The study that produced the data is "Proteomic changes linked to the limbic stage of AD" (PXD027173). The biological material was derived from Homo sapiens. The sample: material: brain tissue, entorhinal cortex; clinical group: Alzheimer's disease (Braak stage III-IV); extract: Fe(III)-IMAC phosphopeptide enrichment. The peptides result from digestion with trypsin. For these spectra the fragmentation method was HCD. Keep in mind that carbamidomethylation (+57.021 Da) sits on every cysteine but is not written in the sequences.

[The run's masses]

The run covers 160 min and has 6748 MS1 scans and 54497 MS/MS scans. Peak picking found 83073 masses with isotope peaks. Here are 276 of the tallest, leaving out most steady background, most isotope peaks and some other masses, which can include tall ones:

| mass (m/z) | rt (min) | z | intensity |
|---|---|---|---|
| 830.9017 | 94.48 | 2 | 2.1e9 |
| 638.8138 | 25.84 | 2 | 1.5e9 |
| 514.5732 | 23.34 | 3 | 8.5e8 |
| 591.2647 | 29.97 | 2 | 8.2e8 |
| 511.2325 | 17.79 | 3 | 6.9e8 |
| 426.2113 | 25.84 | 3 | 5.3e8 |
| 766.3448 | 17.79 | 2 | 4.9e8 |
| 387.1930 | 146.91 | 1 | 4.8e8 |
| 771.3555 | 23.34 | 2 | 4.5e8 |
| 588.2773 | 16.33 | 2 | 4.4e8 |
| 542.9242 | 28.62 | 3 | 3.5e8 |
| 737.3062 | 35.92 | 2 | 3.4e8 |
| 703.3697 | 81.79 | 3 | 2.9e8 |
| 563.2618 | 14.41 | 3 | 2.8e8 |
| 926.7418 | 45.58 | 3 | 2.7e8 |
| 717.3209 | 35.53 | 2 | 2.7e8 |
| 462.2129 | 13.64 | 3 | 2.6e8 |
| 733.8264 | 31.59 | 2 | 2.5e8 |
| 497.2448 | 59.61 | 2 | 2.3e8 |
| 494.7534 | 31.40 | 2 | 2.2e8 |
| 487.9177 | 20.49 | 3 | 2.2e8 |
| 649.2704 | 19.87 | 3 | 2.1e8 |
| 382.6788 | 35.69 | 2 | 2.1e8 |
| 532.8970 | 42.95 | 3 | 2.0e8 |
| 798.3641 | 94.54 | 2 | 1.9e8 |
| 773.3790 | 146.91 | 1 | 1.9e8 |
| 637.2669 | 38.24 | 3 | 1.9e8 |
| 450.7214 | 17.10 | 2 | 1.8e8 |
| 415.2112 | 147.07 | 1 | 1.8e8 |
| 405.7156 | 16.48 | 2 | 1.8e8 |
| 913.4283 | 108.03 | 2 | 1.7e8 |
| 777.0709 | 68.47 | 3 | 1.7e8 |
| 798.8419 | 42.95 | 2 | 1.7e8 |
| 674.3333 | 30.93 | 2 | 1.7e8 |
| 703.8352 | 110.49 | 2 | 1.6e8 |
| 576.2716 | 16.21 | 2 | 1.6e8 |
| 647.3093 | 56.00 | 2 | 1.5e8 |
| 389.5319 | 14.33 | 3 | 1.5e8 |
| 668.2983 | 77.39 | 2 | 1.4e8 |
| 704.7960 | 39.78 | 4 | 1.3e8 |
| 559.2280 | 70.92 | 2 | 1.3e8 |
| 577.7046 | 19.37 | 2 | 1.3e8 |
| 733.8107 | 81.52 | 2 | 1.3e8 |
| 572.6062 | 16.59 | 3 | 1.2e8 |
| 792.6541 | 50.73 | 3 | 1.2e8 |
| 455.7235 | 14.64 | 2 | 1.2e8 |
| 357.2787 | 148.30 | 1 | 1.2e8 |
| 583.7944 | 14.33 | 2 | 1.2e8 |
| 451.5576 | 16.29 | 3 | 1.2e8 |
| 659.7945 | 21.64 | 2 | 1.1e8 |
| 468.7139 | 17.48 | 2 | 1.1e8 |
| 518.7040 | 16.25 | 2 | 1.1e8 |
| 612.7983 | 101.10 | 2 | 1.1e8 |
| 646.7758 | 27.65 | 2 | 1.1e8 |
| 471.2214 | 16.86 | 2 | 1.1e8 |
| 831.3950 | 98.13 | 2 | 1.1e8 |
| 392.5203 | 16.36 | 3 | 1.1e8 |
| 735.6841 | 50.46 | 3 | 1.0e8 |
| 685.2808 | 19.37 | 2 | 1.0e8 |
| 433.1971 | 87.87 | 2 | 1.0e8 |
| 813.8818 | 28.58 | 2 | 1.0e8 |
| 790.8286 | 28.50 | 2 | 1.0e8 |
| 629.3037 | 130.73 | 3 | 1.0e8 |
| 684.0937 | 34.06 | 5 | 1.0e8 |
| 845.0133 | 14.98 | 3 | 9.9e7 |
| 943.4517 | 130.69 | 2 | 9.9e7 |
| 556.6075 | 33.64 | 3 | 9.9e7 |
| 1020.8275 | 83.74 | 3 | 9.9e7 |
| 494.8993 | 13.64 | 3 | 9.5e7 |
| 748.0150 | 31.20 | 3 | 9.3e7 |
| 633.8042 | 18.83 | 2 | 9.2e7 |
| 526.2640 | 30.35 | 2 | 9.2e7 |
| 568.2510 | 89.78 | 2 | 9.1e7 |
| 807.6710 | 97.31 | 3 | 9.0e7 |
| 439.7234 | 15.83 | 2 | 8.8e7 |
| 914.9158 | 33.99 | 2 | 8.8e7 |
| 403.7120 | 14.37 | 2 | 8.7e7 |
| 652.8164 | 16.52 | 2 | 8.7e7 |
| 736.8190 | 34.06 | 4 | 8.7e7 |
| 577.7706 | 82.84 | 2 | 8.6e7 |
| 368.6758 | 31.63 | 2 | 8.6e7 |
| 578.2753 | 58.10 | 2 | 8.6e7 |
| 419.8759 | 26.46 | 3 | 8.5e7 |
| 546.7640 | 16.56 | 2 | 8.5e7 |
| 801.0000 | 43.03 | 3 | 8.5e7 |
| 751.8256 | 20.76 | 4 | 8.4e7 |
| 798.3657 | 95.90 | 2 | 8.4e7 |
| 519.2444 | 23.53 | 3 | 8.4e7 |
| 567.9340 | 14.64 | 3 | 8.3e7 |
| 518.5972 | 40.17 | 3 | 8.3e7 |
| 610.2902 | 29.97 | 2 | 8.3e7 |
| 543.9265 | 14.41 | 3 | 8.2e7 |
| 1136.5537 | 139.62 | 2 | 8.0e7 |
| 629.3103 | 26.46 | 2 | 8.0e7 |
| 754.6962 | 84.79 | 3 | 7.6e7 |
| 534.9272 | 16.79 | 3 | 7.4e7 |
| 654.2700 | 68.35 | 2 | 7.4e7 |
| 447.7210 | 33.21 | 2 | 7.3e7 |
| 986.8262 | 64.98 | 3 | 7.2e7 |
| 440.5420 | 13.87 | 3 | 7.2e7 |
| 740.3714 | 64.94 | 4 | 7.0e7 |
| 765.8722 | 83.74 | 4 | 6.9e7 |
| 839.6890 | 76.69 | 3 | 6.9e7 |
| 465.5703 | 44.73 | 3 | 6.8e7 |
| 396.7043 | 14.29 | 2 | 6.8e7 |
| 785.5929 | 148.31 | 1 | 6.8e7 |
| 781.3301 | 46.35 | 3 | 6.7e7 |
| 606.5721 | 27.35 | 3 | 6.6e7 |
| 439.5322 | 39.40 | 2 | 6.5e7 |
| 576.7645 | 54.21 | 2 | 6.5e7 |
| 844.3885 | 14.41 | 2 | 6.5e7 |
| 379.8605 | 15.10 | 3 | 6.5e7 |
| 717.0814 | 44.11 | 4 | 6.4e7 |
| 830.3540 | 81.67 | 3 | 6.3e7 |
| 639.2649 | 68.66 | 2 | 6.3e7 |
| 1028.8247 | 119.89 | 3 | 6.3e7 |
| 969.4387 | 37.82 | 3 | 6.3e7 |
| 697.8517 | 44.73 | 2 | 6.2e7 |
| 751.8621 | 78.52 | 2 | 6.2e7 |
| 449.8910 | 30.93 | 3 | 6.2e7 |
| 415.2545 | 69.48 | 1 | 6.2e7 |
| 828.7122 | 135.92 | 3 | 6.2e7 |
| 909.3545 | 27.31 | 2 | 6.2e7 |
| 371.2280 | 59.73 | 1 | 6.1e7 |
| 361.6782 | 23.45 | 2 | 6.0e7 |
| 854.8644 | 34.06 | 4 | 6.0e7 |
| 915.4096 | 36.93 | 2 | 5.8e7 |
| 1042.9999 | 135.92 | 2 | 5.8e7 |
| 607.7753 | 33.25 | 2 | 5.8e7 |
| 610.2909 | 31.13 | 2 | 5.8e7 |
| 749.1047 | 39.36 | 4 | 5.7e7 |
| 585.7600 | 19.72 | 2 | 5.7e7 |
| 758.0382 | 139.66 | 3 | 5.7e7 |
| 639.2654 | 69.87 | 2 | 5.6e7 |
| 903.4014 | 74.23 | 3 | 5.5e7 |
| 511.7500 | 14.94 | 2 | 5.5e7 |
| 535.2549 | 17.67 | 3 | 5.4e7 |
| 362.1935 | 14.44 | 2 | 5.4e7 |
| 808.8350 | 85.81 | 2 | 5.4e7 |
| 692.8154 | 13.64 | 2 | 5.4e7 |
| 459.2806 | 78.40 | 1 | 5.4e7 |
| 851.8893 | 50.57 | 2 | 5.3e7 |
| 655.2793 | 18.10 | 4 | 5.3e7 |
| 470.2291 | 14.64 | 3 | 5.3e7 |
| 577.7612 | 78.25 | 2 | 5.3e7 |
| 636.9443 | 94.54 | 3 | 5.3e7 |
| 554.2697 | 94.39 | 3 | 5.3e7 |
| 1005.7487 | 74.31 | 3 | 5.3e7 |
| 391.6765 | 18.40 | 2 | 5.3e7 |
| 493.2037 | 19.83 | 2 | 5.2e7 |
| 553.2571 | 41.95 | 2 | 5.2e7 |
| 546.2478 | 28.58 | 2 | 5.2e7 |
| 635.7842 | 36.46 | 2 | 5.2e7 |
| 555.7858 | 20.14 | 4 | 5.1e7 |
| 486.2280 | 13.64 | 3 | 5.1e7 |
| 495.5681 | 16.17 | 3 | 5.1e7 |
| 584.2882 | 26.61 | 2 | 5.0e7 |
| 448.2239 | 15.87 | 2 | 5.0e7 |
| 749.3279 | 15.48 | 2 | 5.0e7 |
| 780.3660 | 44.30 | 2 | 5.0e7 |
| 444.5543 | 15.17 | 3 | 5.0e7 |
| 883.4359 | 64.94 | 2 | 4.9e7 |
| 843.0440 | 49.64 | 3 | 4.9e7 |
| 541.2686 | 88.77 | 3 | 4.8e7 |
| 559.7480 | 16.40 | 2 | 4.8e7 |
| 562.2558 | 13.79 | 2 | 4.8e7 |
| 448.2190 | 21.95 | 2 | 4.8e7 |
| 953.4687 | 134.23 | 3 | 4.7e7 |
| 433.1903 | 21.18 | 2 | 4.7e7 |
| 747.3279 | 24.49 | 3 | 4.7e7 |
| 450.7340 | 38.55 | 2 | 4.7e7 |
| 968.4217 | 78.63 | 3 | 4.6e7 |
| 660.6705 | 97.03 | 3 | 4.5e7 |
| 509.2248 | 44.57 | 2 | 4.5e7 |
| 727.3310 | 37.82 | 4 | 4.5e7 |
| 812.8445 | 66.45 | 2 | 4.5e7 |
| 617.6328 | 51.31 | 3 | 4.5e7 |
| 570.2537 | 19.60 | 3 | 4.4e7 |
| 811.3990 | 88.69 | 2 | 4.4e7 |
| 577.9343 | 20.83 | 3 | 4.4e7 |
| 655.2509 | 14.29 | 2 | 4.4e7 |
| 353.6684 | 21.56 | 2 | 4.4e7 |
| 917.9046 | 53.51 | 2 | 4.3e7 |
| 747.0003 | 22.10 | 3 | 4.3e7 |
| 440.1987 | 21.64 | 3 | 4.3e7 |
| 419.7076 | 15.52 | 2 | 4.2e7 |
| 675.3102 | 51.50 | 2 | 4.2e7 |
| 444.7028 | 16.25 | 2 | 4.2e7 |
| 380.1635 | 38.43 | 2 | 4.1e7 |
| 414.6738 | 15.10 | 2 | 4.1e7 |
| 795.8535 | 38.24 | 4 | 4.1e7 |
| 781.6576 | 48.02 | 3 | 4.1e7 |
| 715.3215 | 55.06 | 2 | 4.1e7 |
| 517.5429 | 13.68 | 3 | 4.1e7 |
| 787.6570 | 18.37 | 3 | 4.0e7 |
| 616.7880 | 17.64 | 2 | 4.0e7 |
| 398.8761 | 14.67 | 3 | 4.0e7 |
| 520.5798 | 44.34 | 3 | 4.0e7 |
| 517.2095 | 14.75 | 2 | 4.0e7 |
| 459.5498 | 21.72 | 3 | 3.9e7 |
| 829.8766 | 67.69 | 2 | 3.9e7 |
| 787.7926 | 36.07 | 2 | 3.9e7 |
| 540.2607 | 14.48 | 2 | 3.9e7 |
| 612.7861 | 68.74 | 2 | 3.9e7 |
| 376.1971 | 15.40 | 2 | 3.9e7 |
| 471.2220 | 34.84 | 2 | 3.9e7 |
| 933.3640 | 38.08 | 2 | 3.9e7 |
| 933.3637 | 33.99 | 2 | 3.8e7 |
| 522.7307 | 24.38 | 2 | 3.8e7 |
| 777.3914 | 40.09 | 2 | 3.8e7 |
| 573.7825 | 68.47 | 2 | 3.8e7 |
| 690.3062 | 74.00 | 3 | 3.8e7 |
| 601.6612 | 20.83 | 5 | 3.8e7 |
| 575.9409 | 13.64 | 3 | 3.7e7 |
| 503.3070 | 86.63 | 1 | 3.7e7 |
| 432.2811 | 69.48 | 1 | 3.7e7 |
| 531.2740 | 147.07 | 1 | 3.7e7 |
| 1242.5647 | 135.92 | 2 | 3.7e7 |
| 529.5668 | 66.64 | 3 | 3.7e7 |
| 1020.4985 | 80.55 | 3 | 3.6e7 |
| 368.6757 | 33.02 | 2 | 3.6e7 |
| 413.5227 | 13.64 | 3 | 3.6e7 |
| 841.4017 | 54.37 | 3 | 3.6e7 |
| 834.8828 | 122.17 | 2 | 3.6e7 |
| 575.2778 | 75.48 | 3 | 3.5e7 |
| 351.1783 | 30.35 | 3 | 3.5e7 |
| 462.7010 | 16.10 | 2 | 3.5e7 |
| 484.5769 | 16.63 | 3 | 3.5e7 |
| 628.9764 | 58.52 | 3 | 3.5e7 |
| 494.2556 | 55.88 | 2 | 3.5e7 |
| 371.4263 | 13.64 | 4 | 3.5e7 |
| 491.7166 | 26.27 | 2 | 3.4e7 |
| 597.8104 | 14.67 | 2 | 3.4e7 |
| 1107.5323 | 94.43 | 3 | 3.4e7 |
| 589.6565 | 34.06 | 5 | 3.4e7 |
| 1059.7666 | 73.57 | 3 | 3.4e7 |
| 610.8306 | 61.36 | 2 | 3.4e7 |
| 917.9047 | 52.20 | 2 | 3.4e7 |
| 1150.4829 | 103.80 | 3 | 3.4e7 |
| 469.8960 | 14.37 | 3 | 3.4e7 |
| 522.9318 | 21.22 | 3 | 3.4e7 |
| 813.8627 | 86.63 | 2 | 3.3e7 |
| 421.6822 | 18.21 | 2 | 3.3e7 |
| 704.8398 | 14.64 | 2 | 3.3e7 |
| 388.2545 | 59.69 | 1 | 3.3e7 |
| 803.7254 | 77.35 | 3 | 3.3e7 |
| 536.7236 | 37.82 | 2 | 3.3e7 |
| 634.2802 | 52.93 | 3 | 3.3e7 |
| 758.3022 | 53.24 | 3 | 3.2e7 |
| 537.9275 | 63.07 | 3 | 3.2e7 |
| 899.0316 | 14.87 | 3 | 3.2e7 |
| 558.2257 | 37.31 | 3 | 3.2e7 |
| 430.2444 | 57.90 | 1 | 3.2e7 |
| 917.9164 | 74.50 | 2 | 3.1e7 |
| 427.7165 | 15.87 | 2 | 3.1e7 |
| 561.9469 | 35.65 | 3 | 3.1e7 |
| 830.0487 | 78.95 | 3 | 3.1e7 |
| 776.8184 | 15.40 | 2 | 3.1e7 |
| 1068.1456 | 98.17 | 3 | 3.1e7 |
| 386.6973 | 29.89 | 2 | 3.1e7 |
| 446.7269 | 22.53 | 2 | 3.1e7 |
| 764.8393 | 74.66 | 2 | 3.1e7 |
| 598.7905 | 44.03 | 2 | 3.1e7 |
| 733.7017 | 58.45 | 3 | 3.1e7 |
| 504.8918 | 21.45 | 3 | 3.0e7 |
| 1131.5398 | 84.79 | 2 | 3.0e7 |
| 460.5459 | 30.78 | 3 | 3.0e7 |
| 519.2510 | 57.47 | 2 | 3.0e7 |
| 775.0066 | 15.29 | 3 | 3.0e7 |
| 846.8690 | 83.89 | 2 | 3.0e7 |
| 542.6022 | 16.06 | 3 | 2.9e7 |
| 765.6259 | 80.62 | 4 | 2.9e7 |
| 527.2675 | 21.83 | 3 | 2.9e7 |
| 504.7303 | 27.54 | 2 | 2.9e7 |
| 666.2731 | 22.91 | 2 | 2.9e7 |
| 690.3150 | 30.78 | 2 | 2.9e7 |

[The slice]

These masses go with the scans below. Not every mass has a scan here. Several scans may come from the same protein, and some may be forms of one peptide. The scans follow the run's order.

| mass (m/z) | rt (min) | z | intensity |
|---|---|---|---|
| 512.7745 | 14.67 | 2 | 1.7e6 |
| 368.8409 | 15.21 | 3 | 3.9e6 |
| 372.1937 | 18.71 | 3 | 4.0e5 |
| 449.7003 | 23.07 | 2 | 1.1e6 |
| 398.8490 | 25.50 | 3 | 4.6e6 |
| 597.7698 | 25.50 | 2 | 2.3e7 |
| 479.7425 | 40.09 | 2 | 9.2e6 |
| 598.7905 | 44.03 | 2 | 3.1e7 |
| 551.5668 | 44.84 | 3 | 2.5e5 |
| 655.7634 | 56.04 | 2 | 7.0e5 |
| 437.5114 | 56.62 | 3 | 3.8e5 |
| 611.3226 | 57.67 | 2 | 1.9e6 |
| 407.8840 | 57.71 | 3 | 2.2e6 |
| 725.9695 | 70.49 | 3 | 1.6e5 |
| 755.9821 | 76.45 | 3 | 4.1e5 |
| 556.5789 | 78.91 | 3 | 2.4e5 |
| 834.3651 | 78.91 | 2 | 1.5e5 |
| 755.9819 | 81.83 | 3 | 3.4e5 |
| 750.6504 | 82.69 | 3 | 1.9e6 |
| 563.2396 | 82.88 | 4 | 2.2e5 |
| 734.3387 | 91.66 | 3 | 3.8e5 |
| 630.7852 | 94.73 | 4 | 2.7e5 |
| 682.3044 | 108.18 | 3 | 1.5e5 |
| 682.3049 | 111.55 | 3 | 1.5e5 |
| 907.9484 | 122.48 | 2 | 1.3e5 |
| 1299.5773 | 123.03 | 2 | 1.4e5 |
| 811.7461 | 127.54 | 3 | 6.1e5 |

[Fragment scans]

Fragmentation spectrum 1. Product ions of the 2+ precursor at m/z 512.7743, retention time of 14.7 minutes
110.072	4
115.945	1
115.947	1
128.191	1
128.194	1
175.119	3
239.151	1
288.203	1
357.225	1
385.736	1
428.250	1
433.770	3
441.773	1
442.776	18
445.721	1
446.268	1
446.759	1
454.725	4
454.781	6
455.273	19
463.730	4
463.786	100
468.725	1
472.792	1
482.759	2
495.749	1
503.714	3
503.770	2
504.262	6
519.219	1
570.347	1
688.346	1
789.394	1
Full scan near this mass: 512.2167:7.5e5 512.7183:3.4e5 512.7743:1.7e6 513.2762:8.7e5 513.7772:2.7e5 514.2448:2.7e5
Peak labels:
175.119  y1
239.151  b2-NH3
288.203  y2
357.225  b3
454.725  y7-NH3++
463.786  parent-H3PO4++
503.770  parent-H2O++
504.262  parent-NH3++
570.347  b5
Hits:
1. VRTGRS(+79.97)IR 95%

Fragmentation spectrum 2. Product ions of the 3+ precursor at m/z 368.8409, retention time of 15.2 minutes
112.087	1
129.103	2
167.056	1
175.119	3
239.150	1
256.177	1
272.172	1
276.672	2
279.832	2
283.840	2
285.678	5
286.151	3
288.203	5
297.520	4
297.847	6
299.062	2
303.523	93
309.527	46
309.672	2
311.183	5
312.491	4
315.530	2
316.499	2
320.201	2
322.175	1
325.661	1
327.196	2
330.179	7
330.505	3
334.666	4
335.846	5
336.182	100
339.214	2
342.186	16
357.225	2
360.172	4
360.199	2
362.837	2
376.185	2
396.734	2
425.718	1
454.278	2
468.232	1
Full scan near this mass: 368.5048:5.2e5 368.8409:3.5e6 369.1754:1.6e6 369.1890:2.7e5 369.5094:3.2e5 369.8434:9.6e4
Peak labels:
112.087  imm R-NH3
175.119  y1
239.150  b2-NH3
256.177  b2
276.672  b5-H3PO4++
285.678  y5-H3PO4++
288.203  y2
325.661  b5++
334.666  y5++
336.182  parent-H3PO4+++
339.214  b3-H3PO4
357.225  y3-H3PO4
360.172  b6-H3PO4++
362.837  parent-H2O+++
376.185  y6-H3PO4++
Hits:
1. VRT(+79.97)GRS(+79.97)IR 99%

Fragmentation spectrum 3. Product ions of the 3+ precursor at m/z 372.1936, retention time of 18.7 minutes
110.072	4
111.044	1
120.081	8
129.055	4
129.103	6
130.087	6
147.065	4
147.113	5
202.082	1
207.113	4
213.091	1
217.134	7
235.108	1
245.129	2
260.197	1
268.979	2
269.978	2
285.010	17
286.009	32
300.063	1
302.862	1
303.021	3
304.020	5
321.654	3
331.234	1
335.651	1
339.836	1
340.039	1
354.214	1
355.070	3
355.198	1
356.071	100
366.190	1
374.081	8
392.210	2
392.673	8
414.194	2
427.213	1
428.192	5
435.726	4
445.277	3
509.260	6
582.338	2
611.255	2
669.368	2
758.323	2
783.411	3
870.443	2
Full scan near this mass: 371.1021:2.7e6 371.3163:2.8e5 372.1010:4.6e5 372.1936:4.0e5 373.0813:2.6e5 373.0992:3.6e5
Peak labels:
110.072  imm H
120.081  imm F
129.103  y1-H2O
130.087  y1-NH3
147.113  y1
217.134  a2
245.129  b2
260.197  y2
331.234  y3
335.651  b6++
366.190  parent-H2O+++
392.210  y7++
392.673  b7++
427.213  y8-NH3++
428.192  b8++
435.726  y8++
445.277  y4
509.260  y9++
582.338  y5
669.368  y6
783.411  y7
870.443  y8
Hits:
1. PFSNSHNALK 99%

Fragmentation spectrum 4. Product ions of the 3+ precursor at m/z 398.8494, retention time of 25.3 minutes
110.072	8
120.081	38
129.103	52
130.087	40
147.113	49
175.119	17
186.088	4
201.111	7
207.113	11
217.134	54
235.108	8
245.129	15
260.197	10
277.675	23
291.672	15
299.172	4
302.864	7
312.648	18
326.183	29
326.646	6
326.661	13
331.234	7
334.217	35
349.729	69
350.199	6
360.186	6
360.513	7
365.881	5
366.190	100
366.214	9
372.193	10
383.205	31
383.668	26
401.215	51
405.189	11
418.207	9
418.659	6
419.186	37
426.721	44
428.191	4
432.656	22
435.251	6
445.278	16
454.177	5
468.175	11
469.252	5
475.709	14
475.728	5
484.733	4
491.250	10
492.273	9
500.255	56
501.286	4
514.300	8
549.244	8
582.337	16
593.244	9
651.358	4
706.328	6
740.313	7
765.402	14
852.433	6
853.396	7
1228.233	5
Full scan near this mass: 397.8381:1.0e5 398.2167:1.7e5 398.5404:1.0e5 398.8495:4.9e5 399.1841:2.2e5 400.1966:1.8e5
Compared with scan 3, this peptide measures about 79.97 Da heavier. Recurring here: that scan's b2, y1, y2, y3, y4 and y5. Shifted by that mass, divided by the ion's charge: that scan's b7++ to 432.656, b8++ to 468.175, y8++ to 475.709, y9++ to 549.244.
Peak labels:
110.072  imm H
120.081  imm F
129.103  y1-H2O
130.087  y1-NH3
147.113  y1
186.088  internal-NA
207.113  internal-FS-CO
217.134  a2
235.108  internal-FS
245.129  b2
260.197  y2
291.672  y5++
299.172  internal-NAL
326.183  y6-H3PO4++
326.646  b6-H3PO4++
331.234  y3
366.190  parent-H3PO4+++
383.205  y7-H3PO4++
383.668  b7-H3PO4++
419.186  b8-H3PO4++
426.721  y8-H3PO4++
428.191  b4-H2O
432.656  b7++
445.278  y4
468.175  b8++
475.709  y8++
475.728  b9-H3PO4++
500.255  y9-H3PO4++
549.244  y9++
582.337  y5
651.358  y6-H3PO4
765.402  y7-H3PO4
852.433  y8-H3PO4
Hits:
1. PFSNS(+79.97)HNALK 99%

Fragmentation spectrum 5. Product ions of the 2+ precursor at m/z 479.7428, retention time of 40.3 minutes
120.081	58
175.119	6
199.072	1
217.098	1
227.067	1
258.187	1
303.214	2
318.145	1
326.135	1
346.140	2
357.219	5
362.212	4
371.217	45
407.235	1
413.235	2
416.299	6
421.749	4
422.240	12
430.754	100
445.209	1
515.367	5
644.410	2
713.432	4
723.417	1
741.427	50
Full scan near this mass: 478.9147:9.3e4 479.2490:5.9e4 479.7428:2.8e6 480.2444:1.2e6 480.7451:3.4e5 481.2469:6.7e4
Peak labels:
120.081  imm F
175.119  y1
217.098  b2-H3PO4
258.187  y4++
303.214  y2
346.140  b3-H3PO4
357.219  y6-H3PO4++
416.299  y3
430.754  parent-H3PO4++
445.209  b4-H3PO4
515.367  y4
644.410  y5
713.432  y6-H3PO4
Hits:
1. FS(+79.97)EVLKR 99%

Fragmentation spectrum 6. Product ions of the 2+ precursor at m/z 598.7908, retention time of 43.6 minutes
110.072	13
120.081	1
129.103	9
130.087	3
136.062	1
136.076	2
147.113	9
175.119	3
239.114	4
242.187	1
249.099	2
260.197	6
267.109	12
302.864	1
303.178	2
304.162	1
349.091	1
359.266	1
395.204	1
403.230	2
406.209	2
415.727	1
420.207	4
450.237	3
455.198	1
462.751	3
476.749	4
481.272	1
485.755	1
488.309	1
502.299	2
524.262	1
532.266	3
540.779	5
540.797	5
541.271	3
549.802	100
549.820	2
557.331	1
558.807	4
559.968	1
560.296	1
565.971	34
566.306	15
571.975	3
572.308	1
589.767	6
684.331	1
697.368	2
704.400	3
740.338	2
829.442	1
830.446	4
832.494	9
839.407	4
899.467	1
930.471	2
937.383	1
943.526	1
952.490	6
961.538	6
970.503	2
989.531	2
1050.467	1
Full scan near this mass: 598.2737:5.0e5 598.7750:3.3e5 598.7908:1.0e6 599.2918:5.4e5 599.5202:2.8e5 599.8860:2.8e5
Peak labels:
110.072  imm H
120.081  imm F
129.103  y1-H2O
130.087  y1-NH3
147.113  y1
239.114  a2
242.187  y2-H2O
249.099  b2-H2O
260.197  y2
267.109  b2
359.266  y3
395.204  b3
420.207  b7-H3PO4++
476.749  b8-H3PO4++
481.272  y8-H3PO4++
488.309  y4
524.262  b4-H2O
549.802  parent-H3PO4++
557.331  y5-H3PO4
704.400  y6-H3PO4
740.338  b6-H3PO4
832.494  y7-H3PO4
839.407  b7-H3PO4
930.471  y7
937.383  b7
952.490  b8-H3PO4
961.538  y8-H3PO4
1050.467  b8
Hits:
1. HEKFS(+79.97)EVLK 99%

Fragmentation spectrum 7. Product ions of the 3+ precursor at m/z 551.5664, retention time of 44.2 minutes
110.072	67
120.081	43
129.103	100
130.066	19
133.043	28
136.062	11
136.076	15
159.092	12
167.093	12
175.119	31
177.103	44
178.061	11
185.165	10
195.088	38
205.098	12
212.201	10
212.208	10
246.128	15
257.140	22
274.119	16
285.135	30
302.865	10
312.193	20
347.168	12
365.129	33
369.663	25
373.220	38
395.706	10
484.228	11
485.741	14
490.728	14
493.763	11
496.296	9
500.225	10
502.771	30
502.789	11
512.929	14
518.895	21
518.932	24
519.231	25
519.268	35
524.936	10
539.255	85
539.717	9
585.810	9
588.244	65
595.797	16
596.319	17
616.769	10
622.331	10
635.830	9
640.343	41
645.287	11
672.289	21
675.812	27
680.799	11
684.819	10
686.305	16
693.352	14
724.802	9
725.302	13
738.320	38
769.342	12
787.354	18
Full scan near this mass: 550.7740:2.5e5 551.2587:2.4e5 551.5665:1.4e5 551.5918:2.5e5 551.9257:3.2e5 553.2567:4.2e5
Peak labels:
110.072  imm H
120.081  imm F
133.043  imm C(cam)
175.119  y1
177.103  a2
205.098  b2
365.129  b3
490.728  y8-H3PO4++
539.255  y9-H3PO4++
539.717  y8++
588.244  y9++
595.797  y10-H3PO4++
675.812  y11-H3PO4++
724.802  y11++
725.302  y11++ M+1
Hits:
1. GFCLPPHCS(+79.97)RGER 90%

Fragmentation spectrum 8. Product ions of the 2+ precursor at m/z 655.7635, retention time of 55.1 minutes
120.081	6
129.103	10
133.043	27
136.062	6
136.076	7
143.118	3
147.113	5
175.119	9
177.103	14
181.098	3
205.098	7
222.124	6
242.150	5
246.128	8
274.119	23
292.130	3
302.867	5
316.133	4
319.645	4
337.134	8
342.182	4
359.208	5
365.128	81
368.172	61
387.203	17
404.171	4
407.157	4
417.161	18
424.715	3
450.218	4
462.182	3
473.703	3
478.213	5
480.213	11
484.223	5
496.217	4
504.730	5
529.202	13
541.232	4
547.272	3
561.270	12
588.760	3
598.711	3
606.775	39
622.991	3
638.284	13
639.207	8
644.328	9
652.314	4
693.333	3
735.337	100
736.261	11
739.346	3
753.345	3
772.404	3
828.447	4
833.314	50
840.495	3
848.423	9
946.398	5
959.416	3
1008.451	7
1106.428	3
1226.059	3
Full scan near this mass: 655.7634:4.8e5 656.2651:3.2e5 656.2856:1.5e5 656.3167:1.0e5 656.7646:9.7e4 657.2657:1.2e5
Against scan 7, the neutral mass is about 342.16 Da lighter. The peaks in common include scan 7's b2, b3 and y1. Shifted by that mass, divided by the ion's charge: scan 7's y9++ to 417.161 (y6++ here).
Peak labels:
120.081  imm F
133.043  imm C(cam)
175.119  y1
177.103  a2
205.098  b2
319.645  y5-H3PO4++
337.134  a3
365.128  b3
368.172  y6-H3PO4++
404.171  y3-H3PO4
417.161  y6++
424.715  y7-H3PO4++
450.218  a4
473.703  y7++
478.213  b4
504.730  y8-H3PO4++
541.232  y4-H3PO4
606.775  parent-H3PO4++
638.284  y5-H3PO4
639.207  y4
735.337  y6-H3PO4
736.261  y5
833.314  y6
848.423  y7-H3PO4
946.398  y7
1008.451  y8-H3PO4
1106.428  y8
Hits:
1. GFCLPPHCS(+79.97)R 99%

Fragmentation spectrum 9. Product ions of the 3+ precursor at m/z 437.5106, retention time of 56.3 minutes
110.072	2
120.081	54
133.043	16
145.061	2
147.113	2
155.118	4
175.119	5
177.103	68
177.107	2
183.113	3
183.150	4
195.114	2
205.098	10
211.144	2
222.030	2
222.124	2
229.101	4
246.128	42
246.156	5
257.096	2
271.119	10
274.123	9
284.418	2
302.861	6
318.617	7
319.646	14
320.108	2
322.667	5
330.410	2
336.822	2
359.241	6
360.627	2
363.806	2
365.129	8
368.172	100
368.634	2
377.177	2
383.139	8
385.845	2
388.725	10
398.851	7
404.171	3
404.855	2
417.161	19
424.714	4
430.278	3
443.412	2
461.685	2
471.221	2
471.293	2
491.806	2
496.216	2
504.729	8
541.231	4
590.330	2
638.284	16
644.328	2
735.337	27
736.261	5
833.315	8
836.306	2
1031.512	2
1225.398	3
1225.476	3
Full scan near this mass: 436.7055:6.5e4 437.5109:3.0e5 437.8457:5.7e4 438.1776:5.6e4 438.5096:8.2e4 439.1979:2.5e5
The same neutral mass as scan 8, at another charge. Recurring here: that scan's b2, b3, y1, y5, y6 and y6++.
Peak labels:
110.072  imm H
120.081  imm F
133.043  imm C(cam)
175.119  y1
177.103  a2
183.150  internal-LP-CO
195.114  internal-PP
205.098  b2
211.144  internal-LP
246.128  internal-CL-CO
271.119  y4-H3PO4++
274.123  internal-CL
319.646  y5-H3PO4++
320.108  y4++
365.129  b3
368.172  y6-H3PO4++
368.634  y5++
404.171  y3-H3PO4
404.855  parent-H3PO4+++
417.161  y6++
424.714  y7-H3PO4++
504.729  y8-H3PO4++
541.231  y4-H3PO4
638.284  y5-H3PO4
735.337  y6-H3PO4
736.261  y5
833.315  y6
Hits:
1. GFCLPPHCS(+79.97)R 99%

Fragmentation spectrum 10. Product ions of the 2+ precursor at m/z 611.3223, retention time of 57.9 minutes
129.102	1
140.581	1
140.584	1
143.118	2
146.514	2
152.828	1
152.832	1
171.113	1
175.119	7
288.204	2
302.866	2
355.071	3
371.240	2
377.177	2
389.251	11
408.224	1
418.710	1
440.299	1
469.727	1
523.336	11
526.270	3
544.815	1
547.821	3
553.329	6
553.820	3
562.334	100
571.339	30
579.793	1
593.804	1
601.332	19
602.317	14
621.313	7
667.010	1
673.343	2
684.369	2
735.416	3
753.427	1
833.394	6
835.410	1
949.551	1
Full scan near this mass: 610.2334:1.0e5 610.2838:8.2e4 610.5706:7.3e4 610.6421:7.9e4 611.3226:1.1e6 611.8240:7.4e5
Peak labels:
143.118  a2
171.113  b2
175.119  y1
288.204  y2
371.240  y3-H2O
389.251  y3
440.299  b4
469.727  y7++
523.336  b5-H3PO4
526.270  y8++
562.334  parent-H3PO4++
601.332  y5
602.317  parent-H2O++
621.313  b5
684.369  y6-H3PO4
735.416  b7-H3PO4
833.394  b7
949.551  b9-H3PO4
Hits:
1. GILRT(+79.97)PDTIR 99%

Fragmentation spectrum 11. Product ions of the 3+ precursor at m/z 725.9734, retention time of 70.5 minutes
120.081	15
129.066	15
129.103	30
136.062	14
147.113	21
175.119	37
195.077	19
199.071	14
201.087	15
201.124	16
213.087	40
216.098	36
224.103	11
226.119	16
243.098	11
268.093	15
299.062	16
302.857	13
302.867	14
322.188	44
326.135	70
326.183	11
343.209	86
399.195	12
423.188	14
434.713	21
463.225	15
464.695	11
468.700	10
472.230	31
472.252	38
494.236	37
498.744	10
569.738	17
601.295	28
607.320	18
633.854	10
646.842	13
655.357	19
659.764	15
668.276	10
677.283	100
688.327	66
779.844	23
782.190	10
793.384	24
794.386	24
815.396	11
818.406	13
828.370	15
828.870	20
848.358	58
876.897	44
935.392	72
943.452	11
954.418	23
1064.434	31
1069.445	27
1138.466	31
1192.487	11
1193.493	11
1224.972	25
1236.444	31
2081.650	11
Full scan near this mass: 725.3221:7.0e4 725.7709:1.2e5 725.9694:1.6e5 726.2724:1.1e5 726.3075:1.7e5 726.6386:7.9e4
Peak labels:
175.119  y1
243.098  b2
326.135  b3-H3PO4
326.183  y3-NH3
343.209  y3
423.188  b4-H3PO4
472.252  y4
601.295  y5
688.327  y6
779.844  y15++
815.396  b8-H3PO4
828.370  y16++
828.870  y16++ M+1
848.358  y7
876.897  y17++
935.392  y8
943.452  b10-H3PO4
1064.434  y9
1192.487  y11
1193.493  y11 M+1
Hits:
1. (+42.01)-AET(+79.97)PPPPTAGAESCSEEPAR 99%

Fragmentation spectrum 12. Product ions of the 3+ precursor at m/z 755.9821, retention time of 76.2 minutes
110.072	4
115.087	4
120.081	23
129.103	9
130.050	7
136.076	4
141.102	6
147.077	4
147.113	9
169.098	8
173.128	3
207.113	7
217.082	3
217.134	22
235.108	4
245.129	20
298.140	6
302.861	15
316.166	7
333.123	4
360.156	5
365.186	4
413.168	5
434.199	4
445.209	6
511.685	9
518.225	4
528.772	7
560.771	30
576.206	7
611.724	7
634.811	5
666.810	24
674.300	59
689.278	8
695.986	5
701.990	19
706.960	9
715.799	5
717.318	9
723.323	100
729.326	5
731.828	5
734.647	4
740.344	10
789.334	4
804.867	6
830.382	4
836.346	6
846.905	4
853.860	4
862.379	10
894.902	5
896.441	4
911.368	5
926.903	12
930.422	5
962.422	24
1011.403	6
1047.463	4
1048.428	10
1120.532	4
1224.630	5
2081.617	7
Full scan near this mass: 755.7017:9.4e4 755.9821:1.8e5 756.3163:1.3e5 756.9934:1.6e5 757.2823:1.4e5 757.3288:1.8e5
Peak labels:
110.072  imm H
120.081  imm F
129.103  y1-H2O
141.102  internal-PA-CO
147.113  y1
169.098  internal-PA
217.134  a2
245.129  b2
298.140  internal-PAE
316.166  b3
360.156  internal-FPD
365.186  y3
413.168  internal-PAED
434.199  y7++
445.209  b4
560.771  y10-H3PO4++
666.810  y12-H3PO4++
689.278  b6
706.960  y18+++
715.799  y12++
723.323  parent-H3PO4+++
734.647  parent-CH4SO+++
740.344  y13-H3PO4++
789.334  y13++
804.867  y14-H3PO4++
836.346  b7
853.860  y14++
862.379  y15-H3PO4++
911.368  y15++
926.903  y16-H3PO4++
962.422  y17-H3PO4++
1011.403  y17++
1048.428  b9
1120.532  y10-H3PO4
Hits:
1. FPAEDEFPDLS(+79.97)AHNNHM(+15.99)AK 99%

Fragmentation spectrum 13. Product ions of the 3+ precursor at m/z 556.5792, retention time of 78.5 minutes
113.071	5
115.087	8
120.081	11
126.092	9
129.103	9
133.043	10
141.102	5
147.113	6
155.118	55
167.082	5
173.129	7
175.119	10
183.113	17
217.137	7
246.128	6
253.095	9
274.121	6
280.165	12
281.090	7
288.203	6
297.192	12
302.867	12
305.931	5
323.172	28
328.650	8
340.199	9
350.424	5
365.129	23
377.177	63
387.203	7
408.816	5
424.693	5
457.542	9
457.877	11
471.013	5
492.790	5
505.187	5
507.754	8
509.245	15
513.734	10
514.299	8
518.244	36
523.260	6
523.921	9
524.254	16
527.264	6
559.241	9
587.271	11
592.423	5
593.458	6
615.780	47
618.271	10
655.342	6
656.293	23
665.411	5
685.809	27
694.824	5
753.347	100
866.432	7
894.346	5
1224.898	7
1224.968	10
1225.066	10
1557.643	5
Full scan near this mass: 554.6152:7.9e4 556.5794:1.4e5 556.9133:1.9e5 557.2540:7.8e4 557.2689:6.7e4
Peak labels:
120.081  imm F
133.043  imm C(cam)
175.119  y1
183.113  b2-H3PO4
253.095  a2
281.090  b2
328.650  y5++
365.129  internal-GFC
377.177  y6++
513.734  y8++
518.244  internal-FCLP
559.241  y4
587.271  y9++
615.780  y10++
656.293  y5
753.347  y6
866.432  y7
Hits:
1. S(+79.97)IRGFCLPPHCSR with an M+1 precursor 90%

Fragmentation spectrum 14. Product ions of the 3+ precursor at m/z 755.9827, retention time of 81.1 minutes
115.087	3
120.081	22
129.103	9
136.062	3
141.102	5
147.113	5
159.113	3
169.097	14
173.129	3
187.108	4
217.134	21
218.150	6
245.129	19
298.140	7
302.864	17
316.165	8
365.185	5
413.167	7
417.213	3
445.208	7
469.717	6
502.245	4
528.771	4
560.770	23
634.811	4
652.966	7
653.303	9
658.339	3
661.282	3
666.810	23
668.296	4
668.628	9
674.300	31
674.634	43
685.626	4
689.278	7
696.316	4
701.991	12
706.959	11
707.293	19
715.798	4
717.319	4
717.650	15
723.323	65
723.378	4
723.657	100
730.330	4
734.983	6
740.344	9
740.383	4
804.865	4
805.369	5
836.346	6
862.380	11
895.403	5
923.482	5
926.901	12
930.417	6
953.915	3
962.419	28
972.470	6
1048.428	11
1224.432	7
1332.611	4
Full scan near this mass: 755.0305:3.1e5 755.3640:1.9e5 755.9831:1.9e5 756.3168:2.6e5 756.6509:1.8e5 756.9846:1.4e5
The same precursor as scan 12, but 5 min later. Shared peaks include scan 12's b4, b6, b7, b9, y1, y3, y12++ and y18+++.
Peak labels:
120.081  imm F
129.103  y1-H2O
141.102  internal-PA-CO
147.113  y1
169.097  internal-PA
217.134  a2
218.150  y2
245.129  b2
298.140  internal-PAE
316.165  b3
365.185  y3
413.167  internal-PAED
417.213  a4
445.208  b4
469.717  y8++
502.245  y4
560.770  y10-H3PO4++
661.282  a6
666.810  y12-H3PO4++
689.278  b6
706.959  y18+++
707.293  y18+++ M+1
715.798  y12++
723.323  parent-H3PO4+++
723.657  parent-H3PO4+++ M+1
730.330  y6
740.344  y13-H3PO4++
804.865  y14-H3PO4++
805.369  y14-H3PO4++ M+1
836.346  b7
862.380  y15-H3PO4++
926.901  y16-H3PO4++
962.419  y17-H3PO4++
1048.428  b9
1332.611  y12-H3PO4
Hits:
1. FPAEDEFPDLS(+79.97)AHNNHM(+15.99)AK 99%

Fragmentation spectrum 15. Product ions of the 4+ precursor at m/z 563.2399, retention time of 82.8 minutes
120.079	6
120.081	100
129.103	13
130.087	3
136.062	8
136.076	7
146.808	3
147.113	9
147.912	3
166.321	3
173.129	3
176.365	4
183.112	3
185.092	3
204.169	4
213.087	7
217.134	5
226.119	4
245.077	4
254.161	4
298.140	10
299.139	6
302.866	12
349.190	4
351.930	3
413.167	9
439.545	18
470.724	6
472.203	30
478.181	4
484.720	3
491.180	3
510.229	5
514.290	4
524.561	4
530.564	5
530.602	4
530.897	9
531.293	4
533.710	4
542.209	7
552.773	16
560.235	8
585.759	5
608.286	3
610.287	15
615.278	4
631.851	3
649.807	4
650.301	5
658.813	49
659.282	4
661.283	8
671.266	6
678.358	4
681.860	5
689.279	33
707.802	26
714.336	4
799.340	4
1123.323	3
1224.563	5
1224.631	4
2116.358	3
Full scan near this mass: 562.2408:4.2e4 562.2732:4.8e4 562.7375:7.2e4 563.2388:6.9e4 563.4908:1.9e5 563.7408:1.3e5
Relative to scan 12, this peptide measures about 15.99 Da lighter. Recurring here: that scan's b6 and y1. Moved by the same mass, divided by the ion's charge: that scan's y3 to 349.190, y12++ to 707.802.
Peak labels:
120.081  imm F
129.103  y1-H2O
130.087  y1-NH3
147.113  y1
185.092  internal-PD-CO
213.087  internal-PD
217.134  a2
245.077  internal-ED
298.140  internal-PAE
349.190  y3
413.167  internal-PAED
472.203  y12+++
542.209  internal-PAEDE
552.773  y10-H3PO4++
560.235  b5
610.287  y11-H3PO4++
658.813  y12-H3PO4++
661.283  a6
671.266  b6-H2O
689.279  b6
707.802  y12++
714.336  y6
Hits:
1. FPAEDEFPDLS(+79.97)AHNNHMAK 90%

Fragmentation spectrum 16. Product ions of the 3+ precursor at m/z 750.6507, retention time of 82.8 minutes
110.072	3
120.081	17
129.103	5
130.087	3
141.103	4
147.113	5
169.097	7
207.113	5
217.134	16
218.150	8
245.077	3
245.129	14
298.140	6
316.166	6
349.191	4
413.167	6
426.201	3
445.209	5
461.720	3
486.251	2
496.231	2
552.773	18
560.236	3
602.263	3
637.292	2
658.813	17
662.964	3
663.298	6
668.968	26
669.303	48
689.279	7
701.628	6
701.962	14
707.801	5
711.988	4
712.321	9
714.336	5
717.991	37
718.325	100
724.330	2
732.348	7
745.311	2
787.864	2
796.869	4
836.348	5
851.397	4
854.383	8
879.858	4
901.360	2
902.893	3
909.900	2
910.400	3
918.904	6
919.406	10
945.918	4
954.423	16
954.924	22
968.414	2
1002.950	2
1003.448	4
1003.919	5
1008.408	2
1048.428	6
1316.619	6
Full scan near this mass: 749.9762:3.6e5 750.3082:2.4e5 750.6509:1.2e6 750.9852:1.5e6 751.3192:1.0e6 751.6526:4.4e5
The same neutral mass as scan 15, at another charge and at about the same time. The peaks in common include that scan's b5, b6, y1, y3, y6 and y12++.
Peak labels:
110.072  imm H
120.081  imm F
129.103  y1-H2O
130.087  y1-NH3
141.103  internal-PA-CO
147.113  y1
169.097  internal-PA
217.134  a2
218.150  y2
245.077  internal-ED
245.129  b2
298.140  internal-PAE
316.166  b3
349.191  y3
413.167  internal-PAED
426.201  y7++
445.209  b4
461.720  y8++
486.251  y4
496.231  y9-H3PO4++
552.773  y10-H3PO4++
560.236  b5
658.813  y12-H3PO4++
689.279  b6
701.628  y18+++
701.962  y18+++ M+1
707.801  y12++
714.336  y6
717.991  parent-H3PO4+++
732.348  y13-H3PO4++
796.869  y14-H3PO4++
836.348  b7
851.397  y7
854.383  y15-H3PO4++
918.904  y16-H3PO4++
919.406  y16-H3PO4++ M+1
954.423  y17-H3PO4++
954.924  y17-H3PO4++ M+1
1002.950  y18-H3PO4++
1003.448  y18-H3PO4++ M+1
1048.428  b9
1316.619  y12-H3PO4
Hits:
1. FPAEDEFPDLS(+79.97)AHNNHMAK 99%

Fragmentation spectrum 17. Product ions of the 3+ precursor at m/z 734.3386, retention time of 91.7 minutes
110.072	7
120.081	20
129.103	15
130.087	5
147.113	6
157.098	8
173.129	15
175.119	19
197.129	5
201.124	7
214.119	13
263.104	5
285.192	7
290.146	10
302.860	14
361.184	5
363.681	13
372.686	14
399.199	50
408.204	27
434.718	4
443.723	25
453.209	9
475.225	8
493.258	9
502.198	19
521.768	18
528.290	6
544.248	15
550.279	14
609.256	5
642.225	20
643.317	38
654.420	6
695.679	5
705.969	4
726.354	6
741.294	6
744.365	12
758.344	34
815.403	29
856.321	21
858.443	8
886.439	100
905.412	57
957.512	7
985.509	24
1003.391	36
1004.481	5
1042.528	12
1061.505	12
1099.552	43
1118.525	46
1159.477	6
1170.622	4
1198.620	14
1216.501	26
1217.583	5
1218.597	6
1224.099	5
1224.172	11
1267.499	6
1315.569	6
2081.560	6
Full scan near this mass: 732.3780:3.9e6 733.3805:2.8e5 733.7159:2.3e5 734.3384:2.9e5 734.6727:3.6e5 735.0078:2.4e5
Peak labels:
120.081  imm F
129.103  internal-GV-CO
157.098  internal-GV
175.119  y1
214.119  internal-GGV
263.104  internal-FD
290.146  y2
361.184  y3
363.681  b8-H2O++
372.686  b8++
399.199  b9-H2O++
408.204  b9++
434.718  b10-H2O++
443.723  b10++
453.209  y8-H3PO4++
475.225  y4
493.258  b11++
502.198  y8++
521.768  b12++
528.290  b6
544.248  y5-H3PO4
550.279  b13++
642.225  y5
643.317  b7
726.354  b8-H2O
741.294  y6
744.365  b8
758.344  y7-H3PO4
815.403  b9
856.321  y7
858.443  a10
886.439  b10
905.412  y8-H3PO4
957.512  a11
985.509  b11
1003.391  y8
1004.481  y9-H3PO4
1042.528  b12
1061.505  y10-H3PO4
1099.552  b13
1118.525  y11-H3PO4
1159.477  y10
1170.622  a14
1198.620  b14
1216.501  y11
1217.583  y12-H3PO4
1218.597  y12-H3PO4 M+1
1315.569  y12
Hits:
1. RGTGGVDTAAVGGVFDVS(+79.97)NADR 99%

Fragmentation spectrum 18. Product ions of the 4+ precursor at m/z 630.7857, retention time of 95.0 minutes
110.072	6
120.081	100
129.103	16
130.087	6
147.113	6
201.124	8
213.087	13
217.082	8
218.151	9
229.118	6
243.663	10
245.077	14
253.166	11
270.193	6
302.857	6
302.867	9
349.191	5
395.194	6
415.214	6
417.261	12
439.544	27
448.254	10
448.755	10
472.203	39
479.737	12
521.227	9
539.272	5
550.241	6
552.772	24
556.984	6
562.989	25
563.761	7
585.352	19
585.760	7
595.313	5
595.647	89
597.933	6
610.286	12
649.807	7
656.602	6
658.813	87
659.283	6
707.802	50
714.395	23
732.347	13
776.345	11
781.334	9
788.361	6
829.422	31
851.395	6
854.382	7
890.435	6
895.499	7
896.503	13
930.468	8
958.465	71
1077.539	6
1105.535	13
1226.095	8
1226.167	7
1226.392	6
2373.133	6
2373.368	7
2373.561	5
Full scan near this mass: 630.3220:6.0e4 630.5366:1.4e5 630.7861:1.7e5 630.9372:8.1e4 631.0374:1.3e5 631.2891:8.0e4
Peak labels:
110.072  imm H
120.081  imm F
129.103  y1-H2O
130.087  y1-NH3
147.113  y1
201.124  y2-NH3
213.087  internal-PD
217.082  internal-ED-CO
218.151  y2
229.118  internal-DL
245.077  internal-ED
253.166  b2-NH3
270.193  b2
349.191  y3
415.214  b7++
417.261  b3
472.203  y12+++
479.737  b8++
521.227  y13+++
552.772  y10-H3PO4++
585.352  b5
610.286  y11-H3PO4++
658.813  y12-H3PO4++
707.802  y12++
714.395  b6
732.347  y13-H3PO4++
781.334  y13++
829.422  b7
851.395  y7
854.382  y15-H3PO4++
930.468  a8
958.465  b8
1077.539  a9
1105.535  b9
Hits:
1. LRFPAEDEFPDLS(+79.97)AHNNHMAK with an M+1 precursor 99%

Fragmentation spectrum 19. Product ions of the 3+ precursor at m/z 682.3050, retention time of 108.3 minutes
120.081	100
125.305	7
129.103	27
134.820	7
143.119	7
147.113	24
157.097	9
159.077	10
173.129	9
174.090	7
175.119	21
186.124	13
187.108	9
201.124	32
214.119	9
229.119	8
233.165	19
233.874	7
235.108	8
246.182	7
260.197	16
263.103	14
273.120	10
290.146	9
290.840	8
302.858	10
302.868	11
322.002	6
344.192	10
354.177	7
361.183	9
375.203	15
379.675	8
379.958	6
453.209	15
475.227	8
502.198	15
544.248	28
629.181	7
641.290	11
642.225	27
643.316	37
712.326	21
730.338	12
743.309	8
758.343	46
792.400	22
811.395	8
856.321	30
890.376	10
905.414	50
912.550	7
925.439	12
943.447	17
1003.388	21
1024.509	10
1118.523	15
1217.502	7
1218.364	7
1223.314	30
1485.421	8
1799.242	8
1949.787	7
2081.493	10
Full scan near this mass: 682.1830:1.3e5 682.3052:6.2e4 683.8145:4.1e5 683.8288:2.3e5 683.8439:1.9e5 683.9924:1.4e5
Relative to scan 17, the neutral mass is about 156.10 Da lighter. The peaks in common include scan 17's y1, y2, y3, y4, y5, y7, y8 and y8++. Moved by the same mass: scan 17's b10 to 730.338 (b9 here), b13 to 943.447 (b12 here).
Peak labels:
120.081  imm F
129.103  internal-GV-CO
157.097  internal-GV
159.077  b2
175.119  y1
214.119  internal-GGV
235.108  internal-FD-CO
263.103  internal-FD
273.120  b4
290.146  y2
354.177  b5-H2O
361.183  y3
379.675  y7-H3PO4++
453.209  y8-H3PO4++
475.227  y4
502.198  y8++
544.248  y5-H3PO4
641.290  b8-H2O
642.225  y5
643.316  y6-H3PO4
712.326  b9-H2O
730.338  b9
758.343  y7-H3PO4
811.395  b10-H2O
856.321  y7
905.414  y8-H3PO4
925.439  b12-H2O
943.447  b12
1003.388  y8
1024.509  b13-H2O
1118.523  y11-H3PO4
Hits:
1. GTGGVDTAAVGGVFDVS(+79.97)NADR 99%

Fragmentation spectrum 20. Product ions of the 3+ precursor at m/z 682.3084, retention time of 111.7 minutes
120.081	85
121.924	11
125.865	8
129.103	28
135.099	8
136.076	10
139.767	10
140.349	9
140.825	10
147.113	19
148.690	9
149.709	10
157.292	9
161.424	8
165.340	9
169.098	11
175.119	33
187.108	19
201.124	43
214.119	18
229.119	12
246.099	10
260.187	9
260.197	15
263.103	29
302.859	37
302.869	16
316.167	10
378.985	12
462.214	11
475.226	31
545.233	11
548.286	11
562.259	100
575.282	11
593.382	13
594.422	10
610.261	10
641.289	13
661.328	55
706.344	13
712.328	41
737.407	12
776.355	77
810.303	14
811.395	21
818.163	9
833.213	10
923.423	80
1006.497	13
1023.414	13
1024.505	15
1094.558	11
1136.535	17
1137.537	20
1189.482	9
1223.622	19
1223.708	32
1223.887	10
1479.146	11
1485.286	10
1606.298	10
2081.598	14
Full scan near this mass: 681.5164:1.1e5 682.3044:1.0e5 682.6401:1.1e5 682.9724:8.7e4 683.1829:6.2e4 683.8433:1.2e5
Peak labels:
120.081  imm F
169.098  internal-VS-H2O
175.119  y1
187.108  internal-VS
214.119  internal-GGV
263.103  internal-FD
462.214  y8++
475.226  y4
545.233  y5-NH3
562.259  y5
641.289  b8-H3PO4
661.328  y6
712.328  b9-H3PO4
776.355  y7
810.303  b9
811.395  b10-H3PO4
923.423  y8
1023.414  b12
1024.505  b13-H3PO4
1136.535  y11
1137.537  y11 M+1
Hits:
1. GT(+79.97)GGVDTAAVGGVFDVSNADR 50%
2. GTGGVDT(+79.97)AAVGGVFDVSNADR 50%
The doubt is over which residue is modified.

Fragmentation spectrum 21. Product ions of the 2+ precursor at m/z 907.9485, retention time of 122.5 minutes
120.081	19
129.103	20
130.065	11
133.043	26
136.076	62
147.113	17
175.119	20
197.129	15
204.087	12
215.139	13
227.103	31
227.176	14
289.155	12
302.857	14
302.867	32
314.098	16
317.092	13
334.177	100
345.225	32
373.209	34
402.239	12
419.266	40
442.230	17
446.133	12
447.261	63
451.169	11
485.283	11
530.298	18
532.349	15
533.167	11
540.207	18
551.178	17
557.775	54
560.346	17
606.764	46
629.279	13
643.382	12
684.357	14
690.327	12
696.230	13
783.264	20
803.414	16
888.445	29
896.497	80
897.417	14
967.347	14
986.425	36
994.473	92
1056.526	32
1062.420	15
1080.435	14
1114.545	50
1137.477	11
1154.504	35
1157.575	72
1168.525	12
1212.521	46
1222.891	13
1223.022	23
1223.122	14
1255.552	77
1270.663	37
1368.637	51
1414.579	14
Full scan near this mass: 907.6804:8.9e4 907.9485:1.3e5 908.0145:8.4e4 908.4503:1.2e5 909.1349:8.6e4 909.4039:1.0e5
Peak labels:
133.043  imm C(cam)
136.076  imm Y
175.119  y1
197.129  internal-LT-H2O
215.139  internal-LT
227.176  internal-IL
334.177  b3
345.225  y3
419.266  a4
447.261  b4
485.283  y5-H3PO4
532.349  a5
560.346  b5
643.382  b6-H2O
803.414  b7-H2O
896.497  y9-H3PO4
897.417  y8
994.473  y9
1056.526  y10-H3PO4
1137.477  y10-NH3
1154.504  y10
1157.575  y11-H3PO4
1255.552  y11
1270.663  y12-H3PO4
1368.637  y12
Hits:
1. LGYILTCPSNLGT(+79.97)GLR 85%
2. LGYILTCPS(+79.97)NLGTGLR 10%
The doubt is over which residue is modified.

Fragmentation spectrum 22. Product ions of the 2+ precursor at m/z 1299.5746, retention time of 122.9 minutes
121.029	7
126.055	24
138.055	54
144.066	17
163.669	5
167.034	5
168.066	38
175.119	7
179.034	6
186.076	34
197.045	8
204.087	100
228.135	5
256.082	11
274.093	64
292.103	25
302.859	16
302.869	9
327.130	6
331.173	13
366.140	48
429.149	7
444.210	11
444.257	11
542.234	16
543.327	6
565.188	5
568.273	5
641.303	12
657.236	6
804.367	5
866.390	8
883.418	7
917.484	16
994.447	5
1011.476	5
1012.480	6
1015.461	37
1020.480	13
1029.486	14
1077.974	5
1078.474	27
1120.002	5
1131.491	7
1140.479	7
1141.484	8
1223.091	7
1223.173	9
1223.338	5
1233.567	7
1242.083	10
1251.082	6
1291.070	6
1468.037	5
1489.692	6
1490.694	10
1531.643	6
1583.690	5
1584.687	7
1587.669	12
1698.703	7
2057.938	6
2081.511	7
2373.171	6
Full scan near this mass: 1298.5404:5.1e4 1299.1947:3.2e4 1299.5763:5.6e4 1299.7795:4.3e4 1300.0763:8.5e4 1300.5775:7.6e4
Peak labels:
175.119  y1
327.130  internal-NPD
331.173  y3-H3PO4
429.149  y3
444.210  b4
444.257  y4-H3PO4
542.234  y4
543.327  y5-H3PO4
568.273  internal-PDNLQ
641.303  y5
804.367  y6
866.390  b8-NH3
883.418  b8
917.484  y8-H3PO4
994.447  b9-NH3
1011.476  b9
1012.480  b9 M+1
1015.461  y8
1077.974  y19++
1291.070  parent-NH3++
1489.692  y14-H3PO4
1490.694  y14-H3PO4 M+1
1583.690  b15
1584.687  b15 M+1
1587.669  y14
1698.703  y15-NH3
Hits:
1. TDLNPDNLQGGDDLDPNYVLSS(+79.97)R 55%
2. TDLNPDNLQGGDDLDPNYVLS(+79.97)SR 35%
The doubt is over which residue is modified.

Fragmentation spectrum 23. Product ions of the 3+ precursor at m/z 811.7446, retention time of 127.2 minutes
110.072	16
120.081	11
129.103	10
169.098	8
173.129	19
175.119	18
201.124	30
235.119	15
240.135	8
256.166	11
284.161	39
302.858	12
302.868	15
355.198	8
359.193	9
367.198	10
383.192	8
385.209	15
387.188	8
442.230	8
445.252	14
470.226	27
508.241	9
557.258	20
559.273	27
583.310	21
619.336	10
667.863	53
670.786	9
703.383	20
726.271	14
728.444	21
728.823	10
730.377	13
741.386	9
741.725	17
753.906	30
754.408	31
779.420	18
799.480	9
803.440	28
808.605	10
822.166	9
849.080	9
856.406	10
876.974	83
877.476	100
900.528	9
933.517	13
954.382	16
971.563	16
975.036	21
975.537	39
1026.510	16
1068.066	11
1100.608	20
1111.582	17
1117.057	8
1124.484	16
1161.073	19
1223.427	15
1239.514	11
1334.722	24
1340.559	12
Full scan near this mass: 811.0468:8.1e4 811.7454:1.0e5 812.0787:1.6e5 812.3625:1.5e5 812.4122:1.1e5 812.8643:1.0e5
Peak labels:
110.072  imm H
120.081  imm F
169.098  internal-AP
173.129  a2
175.119  y1
201.124  b2
235.119  internal-PH
240.135  b3-H2O
359.193  a4
387.188  b4
445.252  y4
470.226  b5-H3PO4
583.310  b6-H3PO4
619.336  y12++
667.863  y13++
703.383  y14++
728.444  y7
730.377  b7-H3PO4
753.906  y15++
754.408  y15++ M+1
799.480  y8
803.440  y16++
876.974  y17++
877.476  y17++ M+1
900.528  y9
933.517  y18++
971.563  y10
975.036  y19-H3PO4++
975.537  y19-H3PO4++ M+1
1068.066  y21-H3PO4++
1100.608  y11
1111.582  y22-H3PO4++
1117.057  y21++
1334.722  y13
Hits:
1. ISGET(+79.97)IFVTAPHEATAGIIGVNR 99%

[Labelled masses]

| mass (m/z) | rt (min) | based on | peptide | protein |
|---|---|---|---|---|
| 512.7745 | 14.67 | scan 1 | VRTGRS(+79.97)IR | CKB (or a close relative) |
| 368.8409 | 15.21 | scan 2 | VRT(+79.97)GRS(+79.97)IR | CKB (or a close relative) |
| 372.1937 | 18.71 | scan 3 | PFSNSHNALK | CKB |
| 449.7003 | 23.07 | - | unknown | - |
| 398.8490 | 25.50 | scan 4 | PFSNS(+79.97)HNALK | CKB |
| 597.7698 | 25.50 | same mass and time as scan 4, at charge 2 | PFSNS(+79.97)HNALK | CKB |
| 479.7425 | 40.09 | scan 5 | FS(+79.97)EVLKR | CKB |
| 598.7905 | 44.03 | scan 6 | HEKFS(+79.97)EVLK | CKB |
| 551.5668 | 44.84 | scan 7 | GFCLPPHCS(+79.97)RGER | CKB |
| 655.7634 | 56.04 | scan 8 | GFCLPPHCS(+79.97)R | CKB |
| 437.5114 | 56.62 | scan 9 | GFCLPPHCS(+79.97)R | CKB |
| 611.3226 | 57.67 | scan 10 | GILRT(+79.97)PDTIR | CLTC |
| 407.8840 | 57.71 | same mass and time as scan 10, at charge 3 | GILRT(+79.97)PDTIR | CLTC |
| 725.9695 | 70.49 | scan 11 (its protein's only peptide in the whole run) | (+42.01)-AET(+79.97)PPPPTAGAESCSEEPAR | RUFY3 (rests on one peptide) |
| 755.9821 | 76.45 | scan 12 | FPAEDEFPDLS(+79.97)AHNNHM(+15.99)AK | CKB |
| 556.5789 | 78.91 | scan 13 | S(+79.97)IRGFCLPPHCSR with an M+1 precursor | CKB |
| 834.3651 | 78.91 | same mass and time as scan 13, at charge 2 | S(+79.97)IRGFCLPPHCSR with an M+1 precursor | CKB |
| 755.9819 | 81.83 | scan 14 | FPAEDEFPDLS(+79.97)AHNNHM(+15.99)AK | CKB |
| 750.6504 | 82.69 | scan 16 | FPAEDEFPDLS(+79.97)AHNNHMAK | CKB |
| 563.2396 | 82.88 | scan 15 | FPAEDEFPDLS(+79.97)AHNNHMAK | CKB |
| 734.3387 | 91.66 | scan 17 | RGTGGVDTAAVGGVFDVS(+79.97)NADR | CKB |
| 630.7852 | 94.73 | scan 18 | LRFPAEDEFPDLS(+79.97)AHNNHMAK with an M+1 precursor | CKB |
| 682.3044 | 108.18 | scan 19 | GTGGVDTAAVGGVFDVS(+79.97)NADR | CKB |
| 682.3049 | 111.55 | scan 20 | GT(+79.97)GGVDTAAVGGVFDVSNADR (site uncertain) | CKB |
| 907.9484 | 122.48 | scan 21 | LGYILTCPSNLGT(+79.97)GLR (site uncertain) | CKB (or a close relative) |
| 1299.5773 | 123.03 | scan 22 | TDLNPDNLQGGDDLDPNYVLSS(+79.97)R (site uncertain) | CKB |
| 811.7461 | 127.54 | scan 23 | ISGET(+79.97)IFVTAPHEATAGIIGVNR | CLTC |

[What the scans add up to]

- Scans 1, 2, 3, 4, 5, 6, 7, 8, 9, 12, 13, 14, 15, 16, 17, 18, 19, 20, 21 and 22: 13 peptides of Creatine kinase B-type (CKB, P12277). These scans cover residues 2-32, 108-151, 277-292, 305-314 and 320-341 of its 381 residues. 2 of the peptides could also come from a close relative.
- Scans 10 and 23: 2 peptides of Clathrin heavy chain 1 (CLTC, Q00610). These scans cover residues 298-320 and 390-399 of its 1675 residues.